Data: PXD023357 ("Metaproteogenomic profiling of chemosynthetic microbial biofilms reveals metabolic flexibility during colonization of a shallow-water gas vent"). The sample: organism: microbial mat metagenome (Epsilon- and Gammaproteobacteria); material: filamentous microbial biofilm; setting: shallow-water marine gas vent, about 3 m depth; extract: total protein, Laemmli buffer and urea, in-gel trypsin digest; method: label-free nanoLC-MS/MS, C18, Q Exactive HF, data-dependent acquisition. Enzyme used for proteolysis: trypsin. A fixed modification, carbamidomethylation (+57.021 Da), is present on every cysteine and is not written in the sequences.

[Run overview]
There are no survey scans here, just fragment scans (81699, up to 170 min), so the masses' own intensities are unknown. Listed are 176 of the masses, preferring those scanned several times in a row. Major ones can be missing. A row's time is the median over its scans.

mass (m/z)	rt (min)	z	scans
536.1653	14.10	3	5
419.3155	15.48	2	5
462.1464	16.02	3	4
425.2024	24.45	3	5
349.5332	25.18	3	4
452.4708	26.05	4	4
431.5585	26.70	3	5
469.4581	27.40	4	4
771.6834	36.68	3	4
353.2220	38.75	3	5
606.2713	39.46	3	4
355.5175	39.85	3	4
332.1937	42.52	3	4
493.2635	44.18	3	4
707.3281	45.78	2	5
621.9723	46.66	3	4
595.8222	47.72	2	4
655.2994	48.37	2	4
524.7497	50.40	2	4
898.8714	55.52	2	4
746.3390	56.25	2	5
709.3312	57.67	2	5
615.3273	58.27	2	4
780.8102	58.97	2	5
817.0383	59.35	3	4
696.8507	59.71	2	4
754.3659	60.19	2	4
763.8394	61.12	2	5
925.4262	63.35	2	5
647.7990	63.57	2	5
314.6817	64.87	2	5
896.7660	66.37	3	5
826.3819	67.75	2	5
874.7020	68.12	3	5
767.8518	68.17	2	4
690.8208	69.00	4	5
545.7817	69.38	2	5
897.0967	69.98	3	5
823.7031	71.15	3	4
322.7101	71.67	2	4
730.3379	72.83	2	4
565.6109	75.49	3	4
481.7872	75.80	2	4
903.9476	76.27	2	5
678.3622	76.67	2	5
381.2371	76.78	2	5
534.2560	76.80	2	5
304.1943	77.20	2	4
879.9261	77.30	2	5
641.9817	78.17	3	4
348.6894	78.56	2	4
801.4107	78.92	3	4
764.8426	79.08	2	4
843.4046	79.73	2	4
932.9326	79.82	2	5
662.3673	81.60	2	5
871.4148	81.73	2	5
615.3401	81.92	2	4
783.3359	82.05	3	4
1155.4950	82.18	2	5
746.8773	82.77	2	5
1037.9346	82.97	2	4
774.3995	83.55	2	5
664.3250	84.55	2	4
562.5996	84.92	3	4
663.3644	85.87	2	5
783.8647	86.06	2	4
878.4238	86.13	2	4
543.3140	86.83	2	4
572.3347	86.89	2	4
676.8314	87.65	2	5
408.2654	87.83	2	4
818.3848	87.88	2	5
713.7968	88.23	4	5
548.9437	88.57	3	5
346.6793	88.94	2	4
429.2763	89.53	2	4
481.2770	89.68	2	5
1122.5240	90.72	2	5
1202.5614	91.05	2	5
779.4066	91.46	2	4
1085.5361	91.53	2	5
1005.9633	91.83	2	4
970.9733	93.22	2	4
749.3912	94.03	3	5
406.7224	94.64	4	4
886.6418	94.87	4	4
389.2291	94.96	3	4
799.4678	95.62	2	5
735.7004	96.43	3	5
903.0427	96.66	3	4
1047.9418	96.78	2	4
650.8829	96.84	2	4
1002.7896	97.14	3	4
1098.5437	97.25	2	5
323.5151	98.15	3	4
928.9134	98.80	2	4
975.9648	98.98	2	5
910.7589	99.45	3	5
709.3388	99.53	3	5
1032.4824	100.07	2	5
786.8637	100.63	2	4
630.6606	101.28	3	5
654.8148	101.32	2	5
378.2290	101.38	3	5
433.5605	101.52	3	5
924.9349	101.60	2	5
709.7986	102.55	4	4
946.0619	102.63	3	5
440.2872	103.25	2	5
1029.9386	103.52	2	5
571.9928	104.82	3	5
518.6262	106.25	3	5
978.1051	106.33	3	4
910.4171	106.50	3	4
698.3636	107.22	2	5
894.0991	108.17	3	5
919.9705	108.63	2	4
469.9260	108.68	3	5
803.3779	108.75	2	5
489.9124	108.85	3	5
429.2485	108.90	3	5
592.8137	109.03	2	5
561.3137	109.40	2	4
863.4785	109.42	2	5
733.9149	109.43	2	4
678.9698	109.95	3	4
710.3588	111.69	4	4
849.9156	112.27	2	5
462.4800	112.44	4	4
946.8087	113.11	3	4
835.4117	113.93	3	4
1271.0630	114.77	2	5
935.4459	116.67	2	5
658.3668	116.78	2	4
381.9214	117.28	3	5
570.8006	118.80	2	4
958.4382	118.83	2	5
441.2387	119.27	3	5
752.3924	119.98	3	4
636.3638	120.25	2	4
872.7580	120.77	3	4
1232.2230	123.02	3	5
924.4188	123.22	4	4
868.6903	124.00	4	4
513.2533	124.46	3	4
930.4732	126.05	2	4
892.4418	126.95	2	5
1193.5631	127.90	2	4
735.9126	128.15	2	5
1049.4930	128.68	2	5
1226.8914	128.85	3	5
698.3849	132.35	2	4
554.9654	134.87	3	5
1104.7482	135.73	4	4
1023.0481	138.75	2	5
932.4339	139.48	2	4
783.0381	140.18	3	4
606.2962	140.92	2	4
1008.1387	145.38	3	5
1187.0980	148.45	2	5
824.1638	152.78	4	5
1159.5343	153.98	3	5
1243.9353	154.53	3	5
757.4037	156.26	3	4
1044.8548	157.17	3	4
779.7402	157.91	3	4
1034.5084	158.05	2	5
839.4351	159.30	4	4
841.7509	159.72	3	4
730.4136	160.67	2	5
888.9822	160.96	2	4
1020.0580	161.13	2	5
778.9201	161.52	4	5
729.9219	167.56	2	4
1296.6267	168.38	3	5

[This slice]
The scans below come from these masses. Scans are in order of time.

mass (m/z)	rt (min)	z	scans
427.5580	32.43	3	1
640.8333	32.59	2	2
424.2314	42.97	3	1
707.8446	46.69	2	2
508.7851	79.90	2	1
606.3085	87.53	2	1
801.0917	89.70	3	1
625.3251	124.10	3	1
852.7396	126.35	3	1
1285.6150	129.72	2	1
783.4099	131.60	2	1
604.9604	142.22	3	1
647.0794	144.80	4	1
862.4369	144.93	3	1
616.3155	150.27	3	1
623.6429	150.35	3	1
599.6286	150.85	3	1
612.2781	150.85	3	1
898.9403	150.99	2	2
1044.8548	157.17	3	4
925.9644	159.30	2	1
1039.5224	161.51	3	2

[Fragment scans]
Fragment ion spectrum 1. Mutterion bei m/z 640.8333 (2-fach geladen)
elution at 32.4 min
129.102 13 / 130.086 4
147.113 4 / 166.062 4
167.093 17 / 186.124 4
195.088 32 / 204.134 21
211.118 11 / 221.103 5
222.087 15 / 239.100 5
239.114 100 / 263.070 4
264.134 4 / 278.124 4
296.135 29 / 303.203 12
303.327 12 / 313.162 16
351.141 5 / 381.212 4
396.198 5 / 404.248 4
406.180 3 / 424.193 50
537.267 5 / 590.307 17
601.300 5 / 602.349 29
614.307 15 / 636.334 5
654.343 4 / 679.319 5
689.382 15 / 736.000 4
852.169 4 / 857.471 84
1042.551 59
Peptide: THGQPASPSTLGK (almost certain)
Annotation:
| m/z | ion |
|---|---|
| 129.102 | y1-H2O |
| 130.086 | y1-NH3 |
| 147.113 | y1 |
| 167.093 | HG-CO internal |
| 186.124 | y2-H2O |
| 195.088 | HG internal |
| 204.134 | y2 |
| 211.118 | a2 |
| 221.103 | b2-H2O |
| 239.114 | b2 |
| 278.124 | b3-H2O |
| 296.135 | b3 |
| 396.198 | a4 |
| 406.180 | b4-H2O |
| 424.193 | b4 |
| 590.307 | y12²⁺ |
| 602.349 | y6 |
| 679.319 | b7 |
| 689.382 | y7 |
| 857.471 | y9 |
| 1042.551 | y11 |

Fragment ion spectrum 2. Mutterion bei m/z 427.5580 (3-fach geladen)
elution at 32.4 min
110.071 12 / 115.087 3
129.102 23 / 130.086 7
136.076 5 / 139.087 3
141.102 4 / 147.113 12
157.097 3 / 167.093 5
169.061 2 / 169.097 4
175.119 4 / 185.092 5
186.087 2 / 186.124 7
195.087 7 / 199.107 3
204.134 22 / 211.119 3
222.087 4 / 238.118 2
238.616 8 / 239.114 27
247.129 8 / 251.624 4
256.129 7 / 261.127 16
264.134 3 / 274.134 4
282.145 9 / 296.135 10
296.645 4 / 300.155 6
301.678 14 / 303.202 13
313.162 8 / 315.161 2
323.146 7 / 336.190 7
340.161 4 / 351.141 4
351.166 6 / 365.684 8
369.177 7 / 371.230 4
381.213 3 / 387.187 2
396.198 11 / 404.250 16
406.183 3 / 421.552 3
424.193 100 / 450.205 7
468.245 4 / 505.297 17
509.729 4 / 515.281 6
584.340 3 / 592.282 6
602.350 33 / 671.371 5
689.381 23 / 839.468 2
Same neutral mass as scan 1, in a different charge state and at about the same time. Recurring here: that scan's b2, b3, b4, y1, y2, y6 and y7.
Peptide: THGQPASPSTLGK (almost certain)
Annotation:
| m/z | ion |
|---|---|
| 110.071 | imm. H |
| 129.102 | y1-H2O |
| 130.086 | y1-NH3 |
| 141.102 | PA-CO internal |
| 147.113 | y1 |
| 157.097 | SP-CO internal |
| 167.093 | HG-CO internal |
| 169.097 | PA internal |
| 185.092 | SP internal |
| 186.087 | GQ internal |
| 186.124 | y2-H2O |
| 195.087 | HG internal |
| 204.134 | y2 |
| 211.119 | a2 |
| 238.118 | PAS-H2O internal |
| 239.114 | b2 |
| 256.129 | PAS internal |
| 261.127 | b5²⁺ |
| 296.135 | b3 |
| 296.645 | b6²⁺ |
| 301.678 | y6²⁺ |
| 323.146 | HGQ internal |
| 336.190 | y7-H2O²⁺ |
| 340.161 | b7²⁺ |
| 396.198 | a4 |
| 406.183 | b4-H2O |
| 421.552 | precursor-H2O³⁺ |
| 424.193 | b4 |
| 505.297 | y5 |
| 584.340 | y6-H2O |
| 592.282 | b6 |
| 602.350 | y6 |
| 671.371 | y7-H2O |
| 689.381 | y7 |
| 839.468 | y9-H2O |

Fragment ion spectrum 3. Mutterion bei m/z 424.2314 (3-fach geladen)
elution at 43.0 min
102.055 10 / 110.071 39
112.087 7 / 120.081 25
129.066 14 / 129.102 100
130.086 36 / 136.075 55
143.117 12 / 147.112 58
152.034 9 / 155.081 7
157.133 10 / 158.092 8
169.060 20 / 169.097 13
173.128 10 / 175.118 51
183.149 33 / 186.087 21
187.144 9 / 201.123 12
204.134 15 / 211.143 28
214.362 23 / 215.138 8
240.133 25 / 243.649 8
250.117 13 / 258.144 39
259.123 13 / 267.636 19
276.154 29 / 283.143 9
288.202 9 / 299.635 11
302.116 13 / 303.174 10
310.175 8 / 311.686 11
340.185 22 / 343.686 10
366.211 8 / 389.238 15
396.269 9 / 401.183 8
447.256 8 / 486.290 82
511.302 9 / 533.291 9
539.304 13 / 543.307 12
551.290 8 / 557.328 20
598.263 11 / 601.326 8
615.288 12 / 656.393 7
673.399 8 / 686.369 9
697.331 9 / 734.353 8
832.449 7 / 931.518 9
Peptide: no confident match

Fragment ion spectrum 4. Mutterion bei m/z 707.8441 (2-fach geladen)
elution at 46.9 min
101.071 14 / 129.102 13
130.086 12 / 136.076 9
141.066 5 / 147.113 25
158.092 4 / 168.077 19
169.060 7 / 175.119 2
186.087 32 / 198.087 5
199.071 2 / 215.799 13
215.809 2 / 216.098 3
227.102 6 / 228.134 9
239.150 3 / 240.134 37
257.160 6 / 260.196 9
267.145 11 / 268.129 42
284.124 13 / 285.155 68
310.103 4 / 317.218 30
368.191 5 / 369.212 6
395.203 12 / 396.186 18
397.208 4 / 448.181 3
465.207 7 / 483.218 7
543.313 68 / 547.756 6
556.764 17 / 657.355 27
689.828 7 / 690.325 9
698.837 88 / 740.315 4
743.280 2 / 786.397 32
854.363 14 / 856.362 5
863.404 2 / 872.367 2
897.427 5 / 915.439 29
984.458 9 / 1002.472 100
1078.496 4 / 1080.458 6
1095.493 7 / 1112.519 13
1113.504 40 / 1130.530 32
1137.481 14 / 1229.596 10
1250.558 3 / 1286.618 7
Peptide: not identified

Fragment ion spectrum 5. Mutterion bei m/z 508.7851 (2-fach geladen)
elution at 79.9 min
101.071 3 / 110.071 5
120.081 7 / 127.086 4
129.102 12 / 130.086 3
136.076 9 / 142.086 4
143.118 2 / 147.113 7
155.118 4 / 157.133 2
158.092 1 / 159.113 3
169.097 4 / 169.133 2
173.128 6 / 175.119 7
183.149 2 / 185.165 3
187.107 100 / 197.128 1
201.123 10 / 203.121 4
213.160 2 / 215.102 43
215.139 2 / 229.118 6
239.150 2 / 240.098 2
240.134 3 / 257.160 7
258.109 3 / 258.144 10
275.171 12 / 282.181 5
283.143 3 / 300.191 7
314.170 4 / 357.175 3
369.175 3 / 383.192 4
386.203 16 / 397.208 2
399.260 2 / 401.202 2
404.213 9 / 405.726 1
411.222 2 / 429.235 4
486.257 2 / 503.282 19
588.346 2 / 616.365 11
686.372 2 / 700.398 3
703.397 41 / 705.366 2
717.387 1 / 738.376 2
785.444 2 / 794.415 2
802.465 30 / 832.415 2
Peptide: DVVSIVEQK (almost certain)
Annotation:
| m/z | ion |
|---|---|
| 101.071 | imm. Q |
| 129.102 | y1-H2O |
| 130.086 | y1-NH3 |
| 147.113 | y1 |
| 173.128 | SI-CO internal |
| 185.165 | IV-CO internal |
| 187.107 | a2 |
| 201.123 | SI internal |
| 213.160 | IV internal |
| 215.102 | b2 |
| 229.118 | VE internal |
| 240.098 | EQ-H2O internal |
| 257.160 | y2-H2O |
| 258.109 | EQ internal |
| 258.144 | y2-NH3 |
| 275.171 | y2 |
| 282.181 | VSI-H2O internal |
| 300.191 | VSI internal |
| 314.170 | b3 |
| 357.175 | VEQ internal |
| 383.192 | b4-H2O |
| 386.203 | y3-H2O |
| 399.260 | VVSI internal |
| 401.202 | b4 |
| 404.213 | y3 |
| 429.235 | SIVE internal |
| 486.257 | y4-NH3 |
| 503.282 | y4 |
| 616.365 | y5 |
| 686.372 | y6-NH3 |
| 703.397 | y6 |
| 785.444 | y7-NH3 |
| 802.465 | y7 |

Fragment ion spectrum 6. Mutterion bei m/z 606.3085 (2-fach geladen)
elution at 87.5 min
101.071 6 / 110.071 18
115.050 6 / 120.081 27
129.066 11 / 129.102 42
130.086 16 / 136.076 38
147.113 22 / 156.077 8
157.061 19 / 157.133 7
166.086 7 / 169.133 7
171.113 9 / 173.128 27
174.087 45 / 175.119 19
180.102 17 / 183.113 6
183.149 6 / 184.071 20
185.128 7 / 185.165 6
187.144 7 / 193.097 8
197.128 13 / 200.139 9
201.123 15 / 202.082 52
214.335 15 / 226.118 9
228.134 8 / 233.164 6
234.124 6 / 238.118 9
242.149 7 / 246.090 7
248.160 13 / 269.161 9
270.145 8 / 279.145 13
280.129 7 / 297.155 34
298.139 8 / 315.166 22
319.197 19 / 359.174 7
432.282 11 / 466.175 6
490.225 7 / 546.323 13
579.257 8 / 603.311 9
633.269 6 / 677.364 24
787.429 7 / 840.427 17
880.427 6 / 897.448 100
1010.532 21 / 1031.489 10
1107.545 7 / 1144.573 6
Peptide: NSIGYMNLATK (almost certain)
Annotation:
| m/z | ion |
|---|---|
| 129.102 | y1-H2O |
| 130.086 | y1-NH3 |
| 136.076 | imm. Y |
| 147.113 | y1 |
| 157.133 | LA-CO internal |
| 171.113 | IG internal |
| 173.128 | SI-CO internal |
| 174.087 | a2 |
| 183.113 | SI-H2O internal |
| 184.071 | b2-H2O |
| 185.128 | LA internal |
| 200.139 | NL-CO internal |
| 201.123 | SI internal |
| 202.082 | b2 |
| 228.134 | NL internal |
| 246.090 | MN internal |
| 248.160 | y2 |
| 297.155 | b3-H2O |
| 298.139 | b3-NH3 |
| 315.166 | b3 |
| 319.197 | y3 |
| 359.174 | MNL internal |
| 432.282 | y4 |
| 466.175 | GYMN internal |
| 546.323 | y5 |
| 677.364 | y6 |
| 840.427 | y7 |
| 880.427 | y8-NH3 |
| 897.448 | y8 |
| 1010.532 | y9 |

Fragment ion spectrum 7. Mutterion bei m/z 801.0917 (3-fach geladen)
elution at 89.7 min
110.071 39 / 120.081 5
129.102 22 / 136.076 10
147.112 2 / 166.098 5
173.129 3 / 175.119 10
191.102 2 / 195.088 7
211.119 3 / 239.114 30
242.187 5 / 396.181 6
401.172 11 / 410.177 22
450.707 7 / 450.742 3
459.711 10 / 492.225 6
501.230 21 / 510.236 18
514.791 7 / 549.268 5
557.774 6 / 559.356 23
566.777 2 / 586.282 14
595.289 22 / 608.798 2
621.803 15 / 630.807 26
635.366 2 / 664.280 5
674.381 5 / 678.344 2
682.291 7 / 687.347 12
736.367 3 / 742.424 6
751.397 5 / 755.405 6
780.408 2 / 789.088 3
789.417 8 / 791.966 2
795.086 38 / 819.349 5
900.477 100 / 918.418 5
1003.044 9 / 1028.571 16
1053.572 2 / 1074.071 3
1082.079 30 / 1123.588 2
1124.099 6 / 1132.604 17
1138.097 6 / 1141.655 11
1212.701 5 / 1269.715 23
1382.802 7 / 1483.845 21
Peptide: HTGTGGGNHVTIGALKPEN(deam)SALLR (almost certain)
Annotation:
| m/z | ion |
|---|---|
| 110.071 | imm. H |
| 175.119 | y1 |
| 211.119 | a2 |
| 239.114 | b2 |
| 242.187 | LK internal |
| 401.172 | b9-H2O²⁺ |
| 410.177 | b9²⁺ |
| 450.707 | b10-H2O²⁺ |
| 450.742 | y8²⁺ |
| 459.711 | b10²⁺ |
| 501.230 | b11-H2O²⁺ |
| 510.236 | b11²⁺ |
| 514.791 | y9²⁺ |
| 557.774 | b12-H2O²⁺ |
| 559.356 | y5 |
| 566.777 | b12²⁺ |
| 586.282 | b13-H2O²⁺ |
| 595.289 | b13²⁺ |
| 621.803 | b14-H2O²⁺ |
| 630.807 | b14²⁺ |
| 635.366 | y12²⁺ |
| 664.280 | b8-H2O |
| 674.381 | y6 |
| 678.344 | b15-H2O²⁺ |
| 682.291 | b8 |
| 687.347 | b15²⁺ |
| 742.424 | y14²⁺ |
| 751.397 | b16²⁺ |
| 755.405 | y23³⁺ |
| 791.966 | y15²⁺ |
| 795.086 | precursor-H2O³⁺ |
| 819.349 | b9 |
| 900.477 | y8 |
| 918.418 | b10 |
| 1003.044 | y20²⁺ |
| 1028.571 | y9 |
| 1053.572 | y21²⁺ |
| 1082.079 | y22²⁺ |
| 1123.588 | y23-H2O²⁺ |
| 1124.099 | y23-NH3²⁺ |
| 1132.604 | y23²⁺ |
| 1141.655 | y10 |
| 1212.701 | y11 |
| 1269.715 | y12 |
| 1382.802 | y13 |
| 1483.845 | y14 |

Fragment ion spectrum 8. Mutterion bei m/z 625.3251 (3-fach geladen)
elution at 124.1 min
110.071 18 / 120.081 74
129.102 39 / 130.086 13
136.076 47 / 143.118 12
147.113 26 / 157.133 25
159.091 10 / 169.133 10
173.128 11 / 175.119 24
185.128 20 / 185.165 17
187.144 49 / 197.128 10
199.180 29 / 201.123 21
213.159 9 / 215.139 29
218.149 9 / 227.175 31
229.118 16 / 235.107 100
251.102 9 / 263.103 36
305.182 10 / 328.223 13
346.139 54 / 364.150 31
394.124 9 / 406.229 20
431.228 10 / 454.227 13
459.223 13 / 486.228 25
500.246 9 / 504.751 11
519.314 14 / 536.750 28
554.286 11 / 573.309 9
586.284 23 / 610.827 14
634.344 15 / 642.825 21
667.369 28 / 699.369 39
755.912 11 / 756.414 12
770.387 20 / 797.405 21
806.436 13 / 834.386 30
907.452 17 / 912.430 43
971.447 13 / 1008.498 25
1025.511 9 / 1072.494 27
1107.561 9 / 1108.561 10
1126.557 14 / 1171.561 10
Peptide: DFTILIVTHNM(ox)QQAAR (almost certain)
Annotation:
| m/z | ion |
|---|---|
| 110.071 | imm. H |
| 120.081 | imm. F |
| 173.128 | VT-CO internal |
| 175.119 | y1 |
| 185.165 | IV-CO internal |
| 187.144 | TI-CO internal |
| 197.128 | TI-H2O internal |
| 199.180 | IL-CO internal |
| 201.123 | VT internal |
| 213.159 | IV internal |
| 215.139 | TI internal |
| 227.175 | IL internal |
| 235.107 | a2 |
| 263.103 | b2 |
| 328.223 | TIL internal |
| 346.139 | b3-H2O |
| 364.150 | b3 |
| 454.227 | y8-CH4SO²⁺ |
| 459.223 | b4-H2O |
| 486.228 | y8²⁺ |
| 504.751 | y9-CH4SO²⁺ |
| 536.750 | y9²⁺ |
| 554.286 | y10-CH4SO²⁺ |
| 573.309 | y5 |
| 586.284 | y10²⁺ |
| 610.827 | y11-CH4SO²⁺ |
| 642.825 | y11²⁺ |
| 667.369 | y12-CH4SO²⁺ |
| 699.369 | y12²⁺ |
| 755.912 | y13²⁺ |
| 756.414 | y13²⁺ isotope |
| 770.387 | b13-H2O²⁺ |
| 806.436 | y14²⁺ |
| 834.386 | y7 |
| 907.452 | y8-CH4SO |
| 971.447 | y8 |
| 1008.498 | y9-CH4SO |
| 1072.494 | y9 |
| 1107.561 | y10-CH4SO |
| 1108.561 | y10-CH4SO isotope |
| 1171.561 | y10 |

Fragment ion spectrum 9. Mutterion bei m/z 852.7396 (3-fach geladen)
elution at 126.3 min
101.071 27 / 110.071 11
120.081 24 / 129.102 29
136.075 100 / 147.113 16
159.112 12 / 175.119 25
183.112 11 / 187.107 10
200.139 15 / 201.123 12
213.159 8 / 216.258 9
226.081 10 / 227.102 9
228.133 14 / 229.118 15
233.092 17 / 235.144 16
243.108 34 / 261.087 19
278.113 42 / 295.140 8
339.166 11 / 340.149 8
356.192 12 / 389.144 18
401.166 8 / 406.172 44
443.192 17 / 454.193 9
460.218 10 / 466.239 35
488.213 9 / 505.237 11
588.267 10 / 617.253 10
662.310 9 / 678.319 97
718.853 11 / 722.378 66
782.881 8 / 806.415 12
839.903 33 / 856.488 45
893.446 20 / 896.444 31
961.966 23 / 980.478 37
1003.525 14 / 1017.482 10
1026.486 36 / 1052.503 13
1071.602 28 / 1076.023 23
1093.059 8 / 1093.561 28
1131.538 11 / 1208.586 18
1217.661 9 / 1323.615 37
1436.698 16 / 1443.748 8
Peptide: YNQVEMLNQIDDLSSKPNYER (almost certain)
Annotation:
| m/z | ion |
|---|---|
| 101.071 | imm. Q |
| 136.075 | imm. Y |
| 175.119 | y1 |
| 183.112 | LS-H2O internal |
| 200.139 | QV-CO internal |
| 201.123 | LS internal |
| 228.133 | QV internal |
| 229.118 | VE internal |
| 243.108 | NQ internal |
| 261.087 | b2-NH3 |
| 278.113 | b2 |
| 356.192 | LNQ internal |
| 389.144 | b3-NH3 |
| 406.172 | b3 |
| 488.213 | b4-NH3 |
| 505.237 | b4 |
| 617.253 | b5-NH3 |
| 662.310 | y11²⁺ |
| 678.319 | y5 |
| 718.853 | y12²⁺ |
| 782.881 | y13²⁺ |
| 806.415 | y6 |
| 839.903 | y14²⁺ |
| 893.446 | y7 |
| 896.444 | y15²⁺ |
| 961.966 | y16²⁺ |
| 980.478 | y8 |
| 1017.482 | y17-H2O²⁺ |
| 1026.486 | y17²⁺ |
| 1076.023 | y18²⁺ |
| 1093.561 | y9 |
| 1131.538 | y19-NH3²⁺ |
| 1208.586 | y10 |
| 1323.615 | y11 |
| 1436.698 | y12 |

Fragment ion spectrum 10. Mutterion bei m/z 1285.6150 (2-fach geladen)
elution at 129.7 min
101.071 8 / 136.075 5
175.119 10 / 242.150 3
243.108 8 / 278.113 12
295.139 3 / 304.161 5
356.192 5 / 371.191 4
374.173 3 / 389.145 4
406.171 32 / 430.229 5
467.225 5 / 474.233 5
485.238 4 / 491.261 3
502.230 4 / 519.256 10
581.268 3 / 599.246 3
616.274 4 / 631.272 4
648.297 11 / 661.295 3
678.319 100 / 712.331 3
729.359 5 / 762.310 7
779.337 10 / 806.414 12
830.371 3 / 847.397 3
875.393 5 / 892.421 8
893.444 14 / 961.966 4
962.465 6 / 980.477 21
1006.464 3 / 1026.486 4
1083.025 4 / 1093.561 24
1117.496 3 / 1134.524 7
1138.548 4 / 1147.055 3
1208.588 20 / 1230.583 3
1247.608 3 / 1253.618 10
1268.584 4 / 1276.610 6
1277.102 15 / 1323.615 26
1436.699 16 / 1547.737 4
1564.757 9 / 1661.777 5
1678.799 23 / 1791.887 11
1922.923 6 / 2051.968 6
Peptide: no reliable match

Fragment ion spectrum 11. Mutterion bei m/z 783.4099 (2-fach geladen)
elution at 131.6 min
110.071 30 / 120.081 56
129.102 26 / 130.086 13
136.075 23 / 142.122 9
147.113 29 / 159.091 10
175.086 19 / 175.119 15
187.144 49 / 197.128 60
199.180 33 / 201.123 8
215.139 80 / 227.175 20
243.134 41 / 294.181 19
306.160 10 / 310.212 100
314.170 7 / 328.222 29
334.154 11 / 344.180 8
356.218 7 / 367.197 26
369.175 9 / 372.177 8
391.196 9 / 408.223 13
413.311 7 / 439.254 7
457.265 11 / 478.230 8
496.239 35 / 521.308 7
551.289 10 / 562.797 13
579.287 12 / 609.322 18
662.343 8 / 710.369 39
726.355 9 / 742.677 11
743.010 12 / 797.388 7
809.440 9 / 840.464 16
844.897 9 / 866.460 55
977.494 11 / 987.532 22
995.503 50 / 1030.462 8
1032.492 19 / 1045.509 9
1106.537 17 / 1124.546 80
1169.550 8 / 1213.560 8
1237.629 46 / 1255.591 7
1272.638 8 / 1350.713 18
Peptide: IEAQHFATFLNFK (almost certain)
Annotation:
| m/z | ion |
|---|---|
| 110.071 | imm. H |
| 120.081 | imm. F |
| 129.102 | y1-H2O |
| 130.086 | y1-NH3 |
| 147.113 | y1 |
| 215.139 | a2 |
| 243.134 | b2 |
| 294.181 | y2 |
| 314.170 | b3 |
| 391.196 | y3-NH3 |
| 408.223 | y3 |
| 521.308 | y4 |
| 551.289 | a5 |
| 562.797 | y9²⁺ |
| 579.287 | b5 |
| 662.343 | y11²⁺ |
| 726.355 | b6 |
| 797.388 | b7 |
| 840.464 | y7 |
| 987.532 | y8 |
| 1045.509 | b9 |
| 1272.638 | b11 |

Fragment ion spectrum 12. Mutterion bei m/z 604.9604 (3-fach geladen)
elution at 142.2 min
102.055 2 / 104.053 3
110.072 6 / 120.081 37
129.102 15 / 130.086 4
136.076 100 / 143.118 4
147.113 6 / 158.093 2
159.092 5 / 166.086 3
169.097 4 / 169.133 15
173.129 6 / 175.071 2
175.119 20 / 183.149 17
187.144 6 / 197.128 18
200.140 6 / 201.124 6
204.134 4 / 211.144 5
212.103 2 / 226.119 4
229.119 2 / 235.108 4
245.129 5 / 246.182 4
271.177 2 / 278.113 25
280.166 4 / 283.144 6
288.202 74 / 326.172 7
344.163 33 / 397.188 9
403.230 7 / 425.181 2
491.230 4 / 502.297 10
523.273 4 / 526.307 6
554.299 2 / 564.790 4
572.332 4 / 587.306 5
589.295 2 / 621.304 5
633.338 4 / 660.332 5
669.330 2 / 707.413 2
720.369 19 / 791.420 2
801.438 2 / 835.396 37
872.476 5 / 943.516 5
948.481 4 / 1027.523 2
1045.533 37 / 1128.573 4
Peptide: GGYFPVM(ox)PIDSMVDLR (almost certain)
Annotation:
| m/z | ion |
|---|---|
| 104.053 | imm. M |
| 120.081 | imm. F |
| 136.076 | imm. Y |
| 158.093 | y1-NH3 |
| 169.133 | PV-CO internal |
| 175.119 | y1 |
| 183.149 | PI-CO internal |
| 197.128 | PV internal |
| 201.124 | ID-CO internal |
| 211.144 | PI internal |
| 229.119 | ID internal |
| 245.129 | FP internal |
| 271.177 | y2-NH3 |
| 278.113 | b3 |
| 288.202 | y2 |
| 326.172 | PID internal |
| 344.163 | PVM(ox) internal |
| 397.188 | a4 |
| 403.230 | y3 |
| 425.181 | b4 |
| 491.230 | FPVM(ox) internal |
| 502.297 | y4 |
| 523.273 | y9²⁺ |
| 554.299 | PVM(ox)PI internal |
| 621.304 | b6 |
| 633.338 | y5 |
| 669.330 | PVM(ox)PID internal |
| 720.369 | y6 |
| 835.396 | y7 |
| 948.481 | y8 |
| 1027.523 | y9-H2O |
| 1045.533 | y9 |
| 1128.573 | y10-CH4SO |

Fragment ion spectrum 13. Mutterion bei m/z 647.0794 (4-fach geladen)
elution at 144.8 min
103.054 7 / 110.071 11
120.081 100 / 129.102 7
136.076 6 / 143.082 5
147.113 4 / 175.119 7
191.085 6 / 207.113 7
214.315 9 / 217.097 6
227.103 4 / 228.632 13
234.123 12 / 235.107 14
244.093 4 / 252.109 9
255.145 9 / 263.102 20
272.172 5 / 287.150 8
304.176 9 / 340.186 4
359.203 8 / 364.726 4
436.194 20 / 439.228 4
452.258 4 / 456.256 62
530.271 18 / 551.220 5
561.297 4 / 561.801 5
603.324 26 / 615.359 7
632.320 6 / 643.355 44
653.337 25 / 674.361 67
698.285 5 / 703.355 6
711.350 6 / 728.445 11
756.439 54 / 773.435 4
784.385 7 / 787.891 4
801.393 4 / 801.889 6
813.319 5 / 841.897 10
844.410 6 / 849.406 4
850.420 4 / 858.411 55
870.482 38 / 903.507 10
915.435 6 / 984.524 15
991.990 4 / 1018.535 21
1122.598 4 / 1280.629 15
Peptide: FRPELLFDFDP(ox)AHNPVAFPSPR (more likely than not) / FRPELLFDFDPAH(ox)NPVAFPSPR (less likely)
These differ only in where the modification sits.
Annotation, taking the likeliest candidate:
| m/z | ion |
|---|---|
| 110.071 | imm. H |
| 120.081 | imm. F |
| 175.119 | y1 |
| 227.103 | PE internal |
| 228.632 | y4²⁺ |
| 235.107 | FD-CO internal |
| 252.109 | HN internal |
| 255.145 | y2-NH3 |
| 263.102 | FD internal |
| 272.172 | y2 |
| 287.150 | b2-NH3 |
| 304.176 | b2 |
| 340.186 | PEL internal |
| 359.203 | y3 |
| 436.194 | P(ox)AHN internal |
| 439.228 | y4-NH3 |
| 452.258 | b7²⁺ |
| 456.256 | y4 |
| 530.271 | b4 |
| 561.297 | y10²⁺ |
| 561.801 | y10²⁺ isotope |
| 603.324 | y5 |
| 615.359 | a5 |
| 643.355 | b5 |
| 653.337 | y12²⁺ |
| 674.361 | y6 |
| 728.445 | a6 |
| 756.439 | b6 |
| 773.435 | y7 |
| 784.385 | y14²⁺ |
| 801.393 | b13²⁺ |
| 801.889 | b13²⁺ isotope |
| 841.897 | y15²⁺ |
| 849.406 | b14-H2O²⁺ |
| 858.411 | b14²⁺ |
| 870.482 | y8 |
| 903.507 | b7 |
| 915.435 | y16²⁺ |
| 984.524 | y9 |
| 991.990 | b17²⁺ |
| 1018.535 | b8 |
| 1280.629 | b10 |

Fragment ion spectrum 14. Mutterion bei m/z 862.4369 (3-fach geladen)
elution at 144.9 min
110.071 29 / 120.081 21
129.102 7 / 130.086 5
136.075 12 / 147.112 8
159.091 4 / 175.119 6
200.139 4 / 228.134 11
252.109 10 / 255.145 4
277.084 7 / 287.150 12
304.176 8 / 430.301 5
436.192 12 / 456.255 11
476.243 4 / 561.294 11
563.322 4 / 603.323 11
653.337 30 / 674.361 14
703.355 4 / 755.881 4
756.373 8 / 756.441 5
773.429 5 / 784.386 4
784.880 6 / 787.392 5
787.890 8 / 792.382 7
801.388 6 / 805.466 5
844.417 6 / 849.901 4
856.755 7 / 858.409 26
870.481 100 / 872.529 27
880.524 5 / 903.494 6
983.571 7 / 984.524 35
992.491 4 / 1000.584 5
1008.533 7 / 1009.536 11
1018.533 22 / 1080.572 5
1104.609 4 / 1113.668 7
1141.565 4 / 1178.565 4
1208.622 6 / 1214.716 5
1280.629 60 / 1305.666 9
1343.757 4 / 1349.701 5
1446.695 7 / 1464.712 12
Peptide: FRPELLFDFDP(ox)AHNPVAFPSPR (more likely than not)
Annotation:
| m/z | ion |
|---|---|
| 110.071 | imm. H |
| 120.081 | imm. F |
| 175.119 | y1 |
| 252.109 | HN internal |
| 255.145 | y2-NH3 |
| 287.150 | b2-NH3 |
| 304.176 | b2 |
| 436.192 | P(ox)AHN internal |
| 456.255 | y4 |
| 561.294 | y10²⁺ |
| 603.323 | y5 |
| 653.337 | y12²⁺ |
| 674.361 | y6 |
| 756.441 | b6 |
| 773.429 | y7 |
| 784.386 | y14²⁺ |
| 792.382 | b13-H2O²⁺ |
| 801.388 | b13²⁺ |
| 849.901 | b14-NH3²⁺ |
| 856.755 | precursor-NH3³⁺ |
| 858.409 | b14²⁺ |
| 870.481 | y8 |
| 984.524 | y9 |
| 1018.533 | b8 |
| 1141.565 | y20²⁺ |
| 1280.629 | b10 |
| 1305.666 | y12 |
| 1446.695 | b12-H2O |
| 1464.712 | b12 |

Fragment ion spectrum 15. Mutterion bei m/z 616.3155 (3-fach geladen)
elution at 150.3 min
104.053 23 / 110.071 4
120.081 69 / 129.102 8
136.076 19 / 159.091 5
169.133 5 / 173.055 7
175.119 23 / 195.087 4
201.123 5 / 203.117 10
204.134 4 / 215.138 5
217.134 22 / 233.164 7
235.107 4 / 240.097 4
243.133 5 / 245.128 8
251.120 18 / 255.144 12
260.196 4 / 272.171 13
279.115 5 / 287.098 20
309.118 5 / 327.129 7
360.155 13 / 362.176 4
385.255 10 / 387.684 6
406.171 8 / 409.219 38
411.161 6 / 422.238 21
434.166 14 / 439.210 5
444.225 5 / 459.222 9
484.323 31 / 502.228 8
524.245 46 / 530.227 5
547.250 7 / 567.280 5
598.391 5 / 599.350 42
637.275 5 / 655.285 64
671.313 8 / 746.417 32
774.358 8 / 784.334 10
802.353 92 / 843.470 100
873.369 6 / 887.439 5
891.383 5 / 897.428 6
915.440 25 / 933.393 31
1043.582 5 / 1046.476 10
Peptide: DGNFIEQSLPFDVIPR (almost certain)
Annotation:
| m/z | ion |
|---|---|
| 120.081 | imm. F |
| 173.055 | b2 |
| 175.119 | y1 |
| 201.123 | SL internal |
| 215.138 | IE-CO internal |
| 217.134 | PF-CO internal |
| 243.133 | IE internal |
| 245.128 | PF internal |
| 255.144 | y2-NH3 |
| 272.171 | y2 |
| 287.098 | b3 |
| 360.155 | PFD internal |
| 385.255 | y3 |
| 406.171 | a4 |
| 422.238 | y7²⁺ |
| 434.166 | b4 |
| 459.222 | PFDV internal |
| 484.323 | y4 |
| 530.227 | b5-NH3 |
| 547.250 | b5 |
| 599.350 | y5 |
| 746.417 | y6 |
| 843.470 | y7 |
| 873.369 | b8-H2O |
| 891.383 | b8 |
| 1043.582 | y9 |

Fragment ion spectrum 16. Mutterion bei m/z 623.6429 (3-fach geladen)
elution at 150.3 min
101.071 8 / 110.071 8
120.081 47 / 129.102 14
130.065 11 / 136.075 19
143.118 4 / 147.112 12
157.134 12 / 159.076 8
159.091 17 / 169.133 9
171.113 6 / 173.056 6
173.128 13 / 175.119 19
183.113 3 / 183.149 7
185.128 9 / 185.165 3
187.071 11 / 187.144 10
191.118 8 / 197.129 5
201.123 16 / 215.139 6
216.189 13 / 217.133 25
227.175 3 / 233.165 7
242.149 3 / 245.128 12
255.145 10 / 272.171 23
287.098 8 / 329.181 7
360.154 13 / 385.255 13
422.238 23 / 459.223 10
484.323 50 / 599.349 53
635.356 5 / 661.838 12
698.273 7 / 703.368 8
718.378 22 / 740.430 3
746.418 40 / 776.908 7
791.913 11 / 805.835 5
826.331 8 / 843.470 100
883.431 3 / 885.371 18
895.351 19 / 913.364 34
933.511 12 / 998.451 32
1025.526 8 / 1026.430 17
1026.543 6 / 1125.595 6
Compared with scan 15, the neutral mass is about 21.98 Da heavier. The peaks in common include scan 15's y1, y2, y3, y4, y5, y6, y7 and y7²⁺. Shifted by that mass: that scan's b8 to 913.364.
Peptide: DGNFIEQSLPFDVIPR plus a sodium ion in place of a proton (+21.982 Da), site not determined (highly likely)
Annotation:
| m/z | ion |
|---|---|
| 101.071 | imm. Q |
| 120.081 | imm. F |
| 173.056 | b2 |
| 173.128 | SL-CO internal |
| 175.119 | y1 |
| 183.113 | SL-H2O internal |
| 201.123 | SL internal |
| 217.133 | PF-CO internal |
| 245.128 | PF internal |
| 255.145 | y2-NH3 |
| 272.171 | y2 |
| 287.098 | b3 |
| 329.181 | QSL internal |
| 360.154 | PFD internal |
| 385.255 | y3 |
| 422.238 | y7²⁺ |
| 459.223 | PFDV internal |
| 484.323 | y4 |
| 599.349 | y5 |
| 661.838 | y11²⁺ |
| 698.273 | b6 |
| 718.378 | y12²⁺ |
| 746.418 | y6 |
| 791.913 | y13²⁺ |
| 826.331 | b7 |
| 843.470 | y7 |
| 885.371 | a8 |
| 895.351 | b8-H2O |
| 913.364 | b8 |

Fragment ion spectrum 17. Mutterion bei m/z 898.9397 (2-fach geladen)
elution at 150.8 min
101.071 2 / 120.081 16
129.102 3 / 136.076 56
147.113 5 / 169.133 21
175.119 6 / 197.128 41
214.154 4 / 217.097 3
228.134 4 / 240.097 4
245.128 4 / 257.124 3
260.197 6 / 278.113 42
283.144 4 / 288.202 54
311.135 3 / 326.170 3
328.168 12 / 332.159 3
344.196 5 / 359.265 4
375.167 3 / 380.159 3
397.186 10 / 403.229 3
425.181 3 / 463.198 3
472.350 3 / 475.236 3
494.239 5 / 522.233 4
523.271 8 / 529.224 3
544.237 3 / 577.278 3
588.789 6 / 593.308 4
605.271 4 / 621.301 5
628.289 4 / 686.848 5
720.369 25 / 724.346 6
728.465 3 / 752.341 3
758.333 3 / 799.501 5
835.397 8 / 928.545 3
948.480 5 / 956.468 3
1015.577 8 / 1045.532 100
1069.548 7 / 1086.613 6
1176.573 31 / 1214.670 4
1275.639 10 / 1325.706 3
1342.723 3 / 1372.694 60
Relative to scan 12, this peptide measures about 15.99 Da lighter. Shared peaks include scan 12's y1, y2, y3, y6, y7, y8, y9 and y9²⁺.
Peptide: GGYFPVMPIDSMVDLR (almost certain)
Annotation:
| m/z | ion |
|---|---|
| 120.081 | imm. F |
| 136.076 | imm. Y |
| 169.133 | PV-CO internal |
| 175.119 | y1 |
| 197.128 | PV internal |
| 245.128 | FP internal |
| 278.113 | b3 |
| 288.202 | y2 |
| 326.170 | PID internal |
| 328.168 | PVM internal |
| 344.196 | FPV internal |
| 397.186 | a4 |
| 403.229 | y3 |
| 425.181 | b4 |
| 475.236 | FPVM internal |
| 494.239 | a5 |
| 522.233 | b5 |
| 523.271 | y9²⁺ |
| 588.789 | y10²⁺ |
| 593.308 | a6 |
| 621.301 | b6 |
| 686.848 | y12²⁺ |
| 720.369 | y6 |
| 724.346 | a7 |
| 752.341 | b7 |
| 835.397 | y7 |
| 948.480 | y8 |
| 1045.532 | y9 |
| 1176.573 | y10 |
| 1275.639 | y11 |
| 1372.694 | y12 |

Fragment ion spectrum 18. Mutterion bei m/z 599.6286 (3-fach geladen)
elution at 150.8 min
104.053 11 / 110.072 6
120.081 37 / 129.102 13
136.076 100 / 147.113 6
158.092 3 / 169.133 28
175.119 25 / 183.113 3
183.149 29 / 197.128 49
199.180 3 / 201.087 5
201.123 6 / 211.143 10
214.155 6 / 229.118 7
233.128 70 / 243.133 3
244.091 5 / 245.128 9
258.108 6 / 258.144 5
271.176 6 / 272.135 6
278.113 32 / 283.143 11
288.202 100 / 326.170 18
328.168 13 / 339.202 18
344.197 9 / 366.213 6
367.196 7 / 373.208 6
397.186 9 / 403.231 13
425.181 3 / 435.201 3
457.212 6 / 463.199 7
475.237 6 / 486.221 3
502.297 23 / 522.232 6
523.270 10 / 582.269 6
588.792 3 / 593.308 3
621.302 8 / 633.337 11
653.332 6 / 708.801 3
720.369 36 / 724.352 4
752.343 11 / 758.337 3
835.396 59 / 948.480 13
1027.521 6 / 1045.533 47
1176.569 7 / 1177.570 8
The same neutral mass as scan 17, at another charge and at about the same time. Shared peaks include that scan's y3, y6, y7, y8, y9, y9²⁺, y10 and y10²⁺.
Peptide: GGYFPVMPIDSMVDLR (almost certain)
Annotation:
| m/z | ion |
|---|---|
| 104.053 | imm. M |
| 120.081 | imm. F |
| 136.076 | imm. Y |
| 158.092 | y1-NH3 |
| 169.133 | PV-CO internal |
| 175.119 | y1 |
| 183.149 | PI-CO internal |
| 197.128 | PV internal |
| 201.123 | ID-CO internal |
| 211.143 | PI internal |
| 229.118 | ID internal |
| 245.128 | FP internal |
| 271.176 | y2-NH3 |
| 278.113 | b3 |
| 288.202 | y2 |
| 326.170 | PID internal |
| 328.168 | PVM internal |
| 344.197 | FPV internal |
| 397.186 | a4 |
| 403.231 | y3 |
| 425.181 | b4 |
| 457.212 | MPID internal |
| 475.237 | FPVM internal |
| 502.297 | y4 |
| 522.232 | b5 |
| 523.270 | y9²⁺ |
| 588.792 | y10²⁺ |
| 593.308 | a6 |
| 621.302 | b6 |
| 633.337 | y5 |
| 653.332 | PVMPID internal |
| 720.369 | y6 |
| 724.352 | a7 |
| 752.343 | b7 |
| 835.396 | y7 |
| 948.480 | y8 |
| 1027.521 | y9-H2O |
| 1045.533 | y9 |
| 1176.569 | y10 |
| 1177.570 | y10 isotope |

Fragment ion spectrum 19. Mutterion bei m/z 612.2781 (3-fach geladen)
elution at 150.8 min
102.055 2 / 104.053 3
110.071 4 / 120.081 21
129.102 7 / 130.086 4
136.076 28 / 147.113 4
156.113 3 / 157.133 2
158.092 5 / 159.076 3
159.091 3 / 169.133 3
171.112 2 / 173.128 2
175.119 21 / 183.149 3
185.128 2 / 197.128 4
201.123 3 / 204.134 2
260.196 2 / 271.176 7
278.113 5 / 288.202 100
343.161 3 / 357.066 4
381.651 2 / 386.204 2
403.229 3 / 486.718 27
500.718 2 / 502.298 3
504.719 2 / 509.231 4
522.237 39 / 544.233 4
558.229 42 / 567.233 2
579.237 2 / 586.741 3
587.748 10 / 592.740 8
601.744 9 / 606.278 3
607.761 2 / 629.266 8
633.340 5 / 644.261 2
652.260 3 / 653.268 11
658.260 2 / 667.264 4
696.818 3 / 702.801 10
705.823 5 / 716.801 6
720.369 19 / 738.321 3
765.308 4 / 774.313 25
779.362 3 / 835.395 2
Against scan 17, this peptide measures about 37.95 Da heavier. Shared peaks include that scan's b3, b5, y1, y2, y3 and y6. Shifted by that mass, divided by the ion's charge: that scan's y10²⁺ to 607.761, y12²⁺ to 705.823.
Peptide: GGYFPVMPIDSMVDLR plus a calcium ion in place of two protons (+37.947 Da), site not determined (highly likely)
Annotation:
| m/z | ion |
|---|---|
| 104.053 | imm. M |
| 120.081 | imm. F |
| 136.076 | imm. Y |
| 158.092 | y1-NH3 |
| 169.133 | PV-CO internal |
| 175.119 | y1 |
| 197.128 | PV internal |
| 271.176 | y2-NH3 |
| 278.113 | b3 |
| 288.202 | y2 |
| 386.204 | y3-NH3 |
| 403.229 | y3 |
| 502.298 | y4 |
| 522.237 | b5 |
| 606.278 | precursor-H2O³⁺ |
| 607.761 | y10²⁺ |
| 633.340 | y5 |
| 696.818 | y12-H2O²⁺ |
| 705.823 | y12²⁺ |
| 720.369 | y6 |
| 779.362 | y13²⁺ |

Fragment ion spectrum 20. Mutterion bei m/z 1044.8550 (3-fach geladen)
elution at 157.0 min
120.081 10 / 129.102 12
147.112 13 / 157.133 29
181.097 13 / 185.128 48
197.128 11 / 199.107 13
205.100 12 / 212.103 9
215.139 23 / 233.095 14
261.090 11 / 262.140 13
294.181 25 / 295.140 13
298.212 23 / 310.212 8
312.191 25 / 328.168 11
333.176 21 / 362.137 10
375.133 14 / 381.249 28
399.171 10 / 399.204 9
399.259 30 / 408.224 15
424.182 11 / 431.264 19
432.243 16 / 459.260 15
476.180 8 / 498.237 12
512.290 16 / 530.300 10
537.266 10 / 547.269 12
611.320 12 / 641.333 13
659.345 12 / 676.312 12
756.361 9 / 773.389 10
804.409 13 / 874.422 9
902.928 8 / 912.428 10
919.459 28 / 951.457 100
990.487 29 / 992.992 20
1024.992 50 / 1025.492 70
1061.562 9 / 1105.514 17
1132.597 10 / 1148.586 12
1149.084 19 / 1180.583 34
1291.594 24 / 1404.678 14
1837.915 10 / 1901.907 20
Peptide: not identified

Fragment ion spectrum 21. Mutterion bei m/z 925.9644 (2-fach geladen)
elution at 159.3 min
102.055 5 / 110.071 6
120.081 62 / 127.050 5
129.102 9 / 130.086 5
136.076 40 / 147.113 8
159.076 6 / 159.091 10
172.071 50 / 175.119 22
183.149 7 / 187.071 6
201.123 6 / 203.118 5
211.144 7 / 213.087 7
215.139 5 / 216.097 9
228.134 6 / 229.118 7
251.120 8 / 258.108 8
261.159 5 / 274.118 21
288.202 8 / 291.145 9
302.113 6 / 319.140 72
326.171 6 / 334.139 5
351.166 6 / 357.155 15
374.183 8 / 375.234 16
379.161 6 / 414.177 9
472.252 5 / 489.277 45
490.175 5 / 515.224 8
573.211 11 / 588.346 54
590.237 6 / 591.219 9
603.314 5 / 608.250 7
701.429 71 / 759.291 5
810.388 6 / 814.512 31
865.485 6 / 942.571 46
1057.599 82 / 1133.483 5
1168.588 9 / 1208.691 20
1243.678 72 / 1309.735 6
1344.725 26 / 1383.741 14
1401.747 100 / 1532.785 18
Peptide: GNFMGTWDQIIVNSLR (almost certain)
Annotation:
| m/z | ion |
|---|---|
| 120.081 | imm. F |
| 159.076 | GT internal |
| 159.091 | imm. W |
| 172.071 | b2 |
| 175.119 | y1 |
| 201.123 | SL internal |
| 288.202 | y2 |
| 291.145 | a3 |
| 302.113 | b3-NH3 |
| 319.140 | b3 |
| 375.234 | y3 |
| 472.252 | y4-NH3 |
| 489.277 | y4 |
| 490.175 | b5-NH3 |
| 588.346 | y5 |
| 590.237 | b6-H2O |
| 591.219 | b6-NH3 |
| 608.250 | b6 |
| 701.429 | y6 |
| 814.512 | y7 |
| 942.571 | y8 |
| 1057.599 | y9 |
| 1243.678 | y10 |
| 1344.725 | y11 |
| 1383.741 | y12-H2O |
| 1401.747 | y12 |
| 1532.785 | y13 |

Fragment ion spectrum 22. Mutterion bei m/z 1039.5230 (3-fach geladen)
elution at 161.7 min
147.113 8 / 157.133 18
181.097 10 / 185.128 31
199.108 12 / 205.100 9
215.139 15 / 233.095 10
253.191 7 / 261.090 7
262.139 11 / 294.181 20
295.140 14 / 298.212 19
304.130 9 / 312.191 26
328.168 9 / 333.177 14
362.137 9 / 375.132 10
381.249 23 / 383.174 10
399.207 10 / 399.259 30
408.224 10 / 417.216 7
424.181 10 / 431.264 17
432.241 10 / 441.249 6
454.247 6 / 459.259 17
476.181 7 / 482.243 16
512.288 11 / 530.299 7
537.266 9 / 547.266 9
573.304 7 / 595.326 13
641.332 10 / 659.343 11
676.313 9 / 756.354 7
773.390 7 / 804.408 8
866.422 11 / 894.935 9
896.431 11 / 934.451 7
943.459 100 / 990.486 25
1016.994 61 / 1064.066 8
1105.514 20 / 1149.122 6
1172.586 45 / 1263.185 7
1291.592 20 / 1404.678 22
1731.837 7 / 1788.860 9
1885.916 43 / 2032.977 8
Peptide: unknown

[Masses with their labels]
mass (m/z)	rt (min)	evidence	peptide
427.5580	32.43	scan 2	THGQPASPSTLGK
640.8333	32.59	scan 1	THGQPASPSTLGK
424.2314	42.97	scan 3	no label
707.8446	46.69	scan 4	no label
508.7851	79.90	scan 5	DVVSIVEQK
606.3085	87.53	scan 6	NSIGYMNLATK
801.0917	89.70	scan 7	HTGTGGGNHVTIGALKPEN(deam)SALLR
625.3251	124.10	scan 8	DFTILIVTHNM(ox)QQAAR
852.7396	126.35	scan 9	YNQVEMLNQIDDLSSKPNYER
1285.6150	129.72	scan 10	no label
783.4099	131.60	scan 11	IEAQHFATFLNFK
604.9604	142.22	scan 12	GGYFPVM(ox)PIDSMVDLR
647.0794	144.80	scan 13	FRPELLFDFDP(ox)AHNPVAFPSPR (uncertain)
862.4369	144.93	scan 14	FRPELLFDFDP(ox)AHNPVAFPSPR (uncertain)
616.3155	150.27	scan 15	DGNFIEQSLPFDVIPR
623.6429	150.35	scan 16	DGNFIEQSLPFDVIPR plus a sodium ion in place of a proton (+21.982 Da), site not determined
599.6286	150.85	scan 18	GGYFPVMPIDSMVDLR
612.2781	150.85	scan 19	GGYFPVMPIDSMVDLR and a calcium ion in place of two protons (+37.947 Da), position not fixed by the fragments
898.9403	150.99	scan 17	GGYFPVMPIDSMVDLR
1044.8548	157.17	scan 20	no label
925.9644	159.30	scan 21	GNFMGTWDQIIVNSLR
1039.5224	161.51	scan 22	no label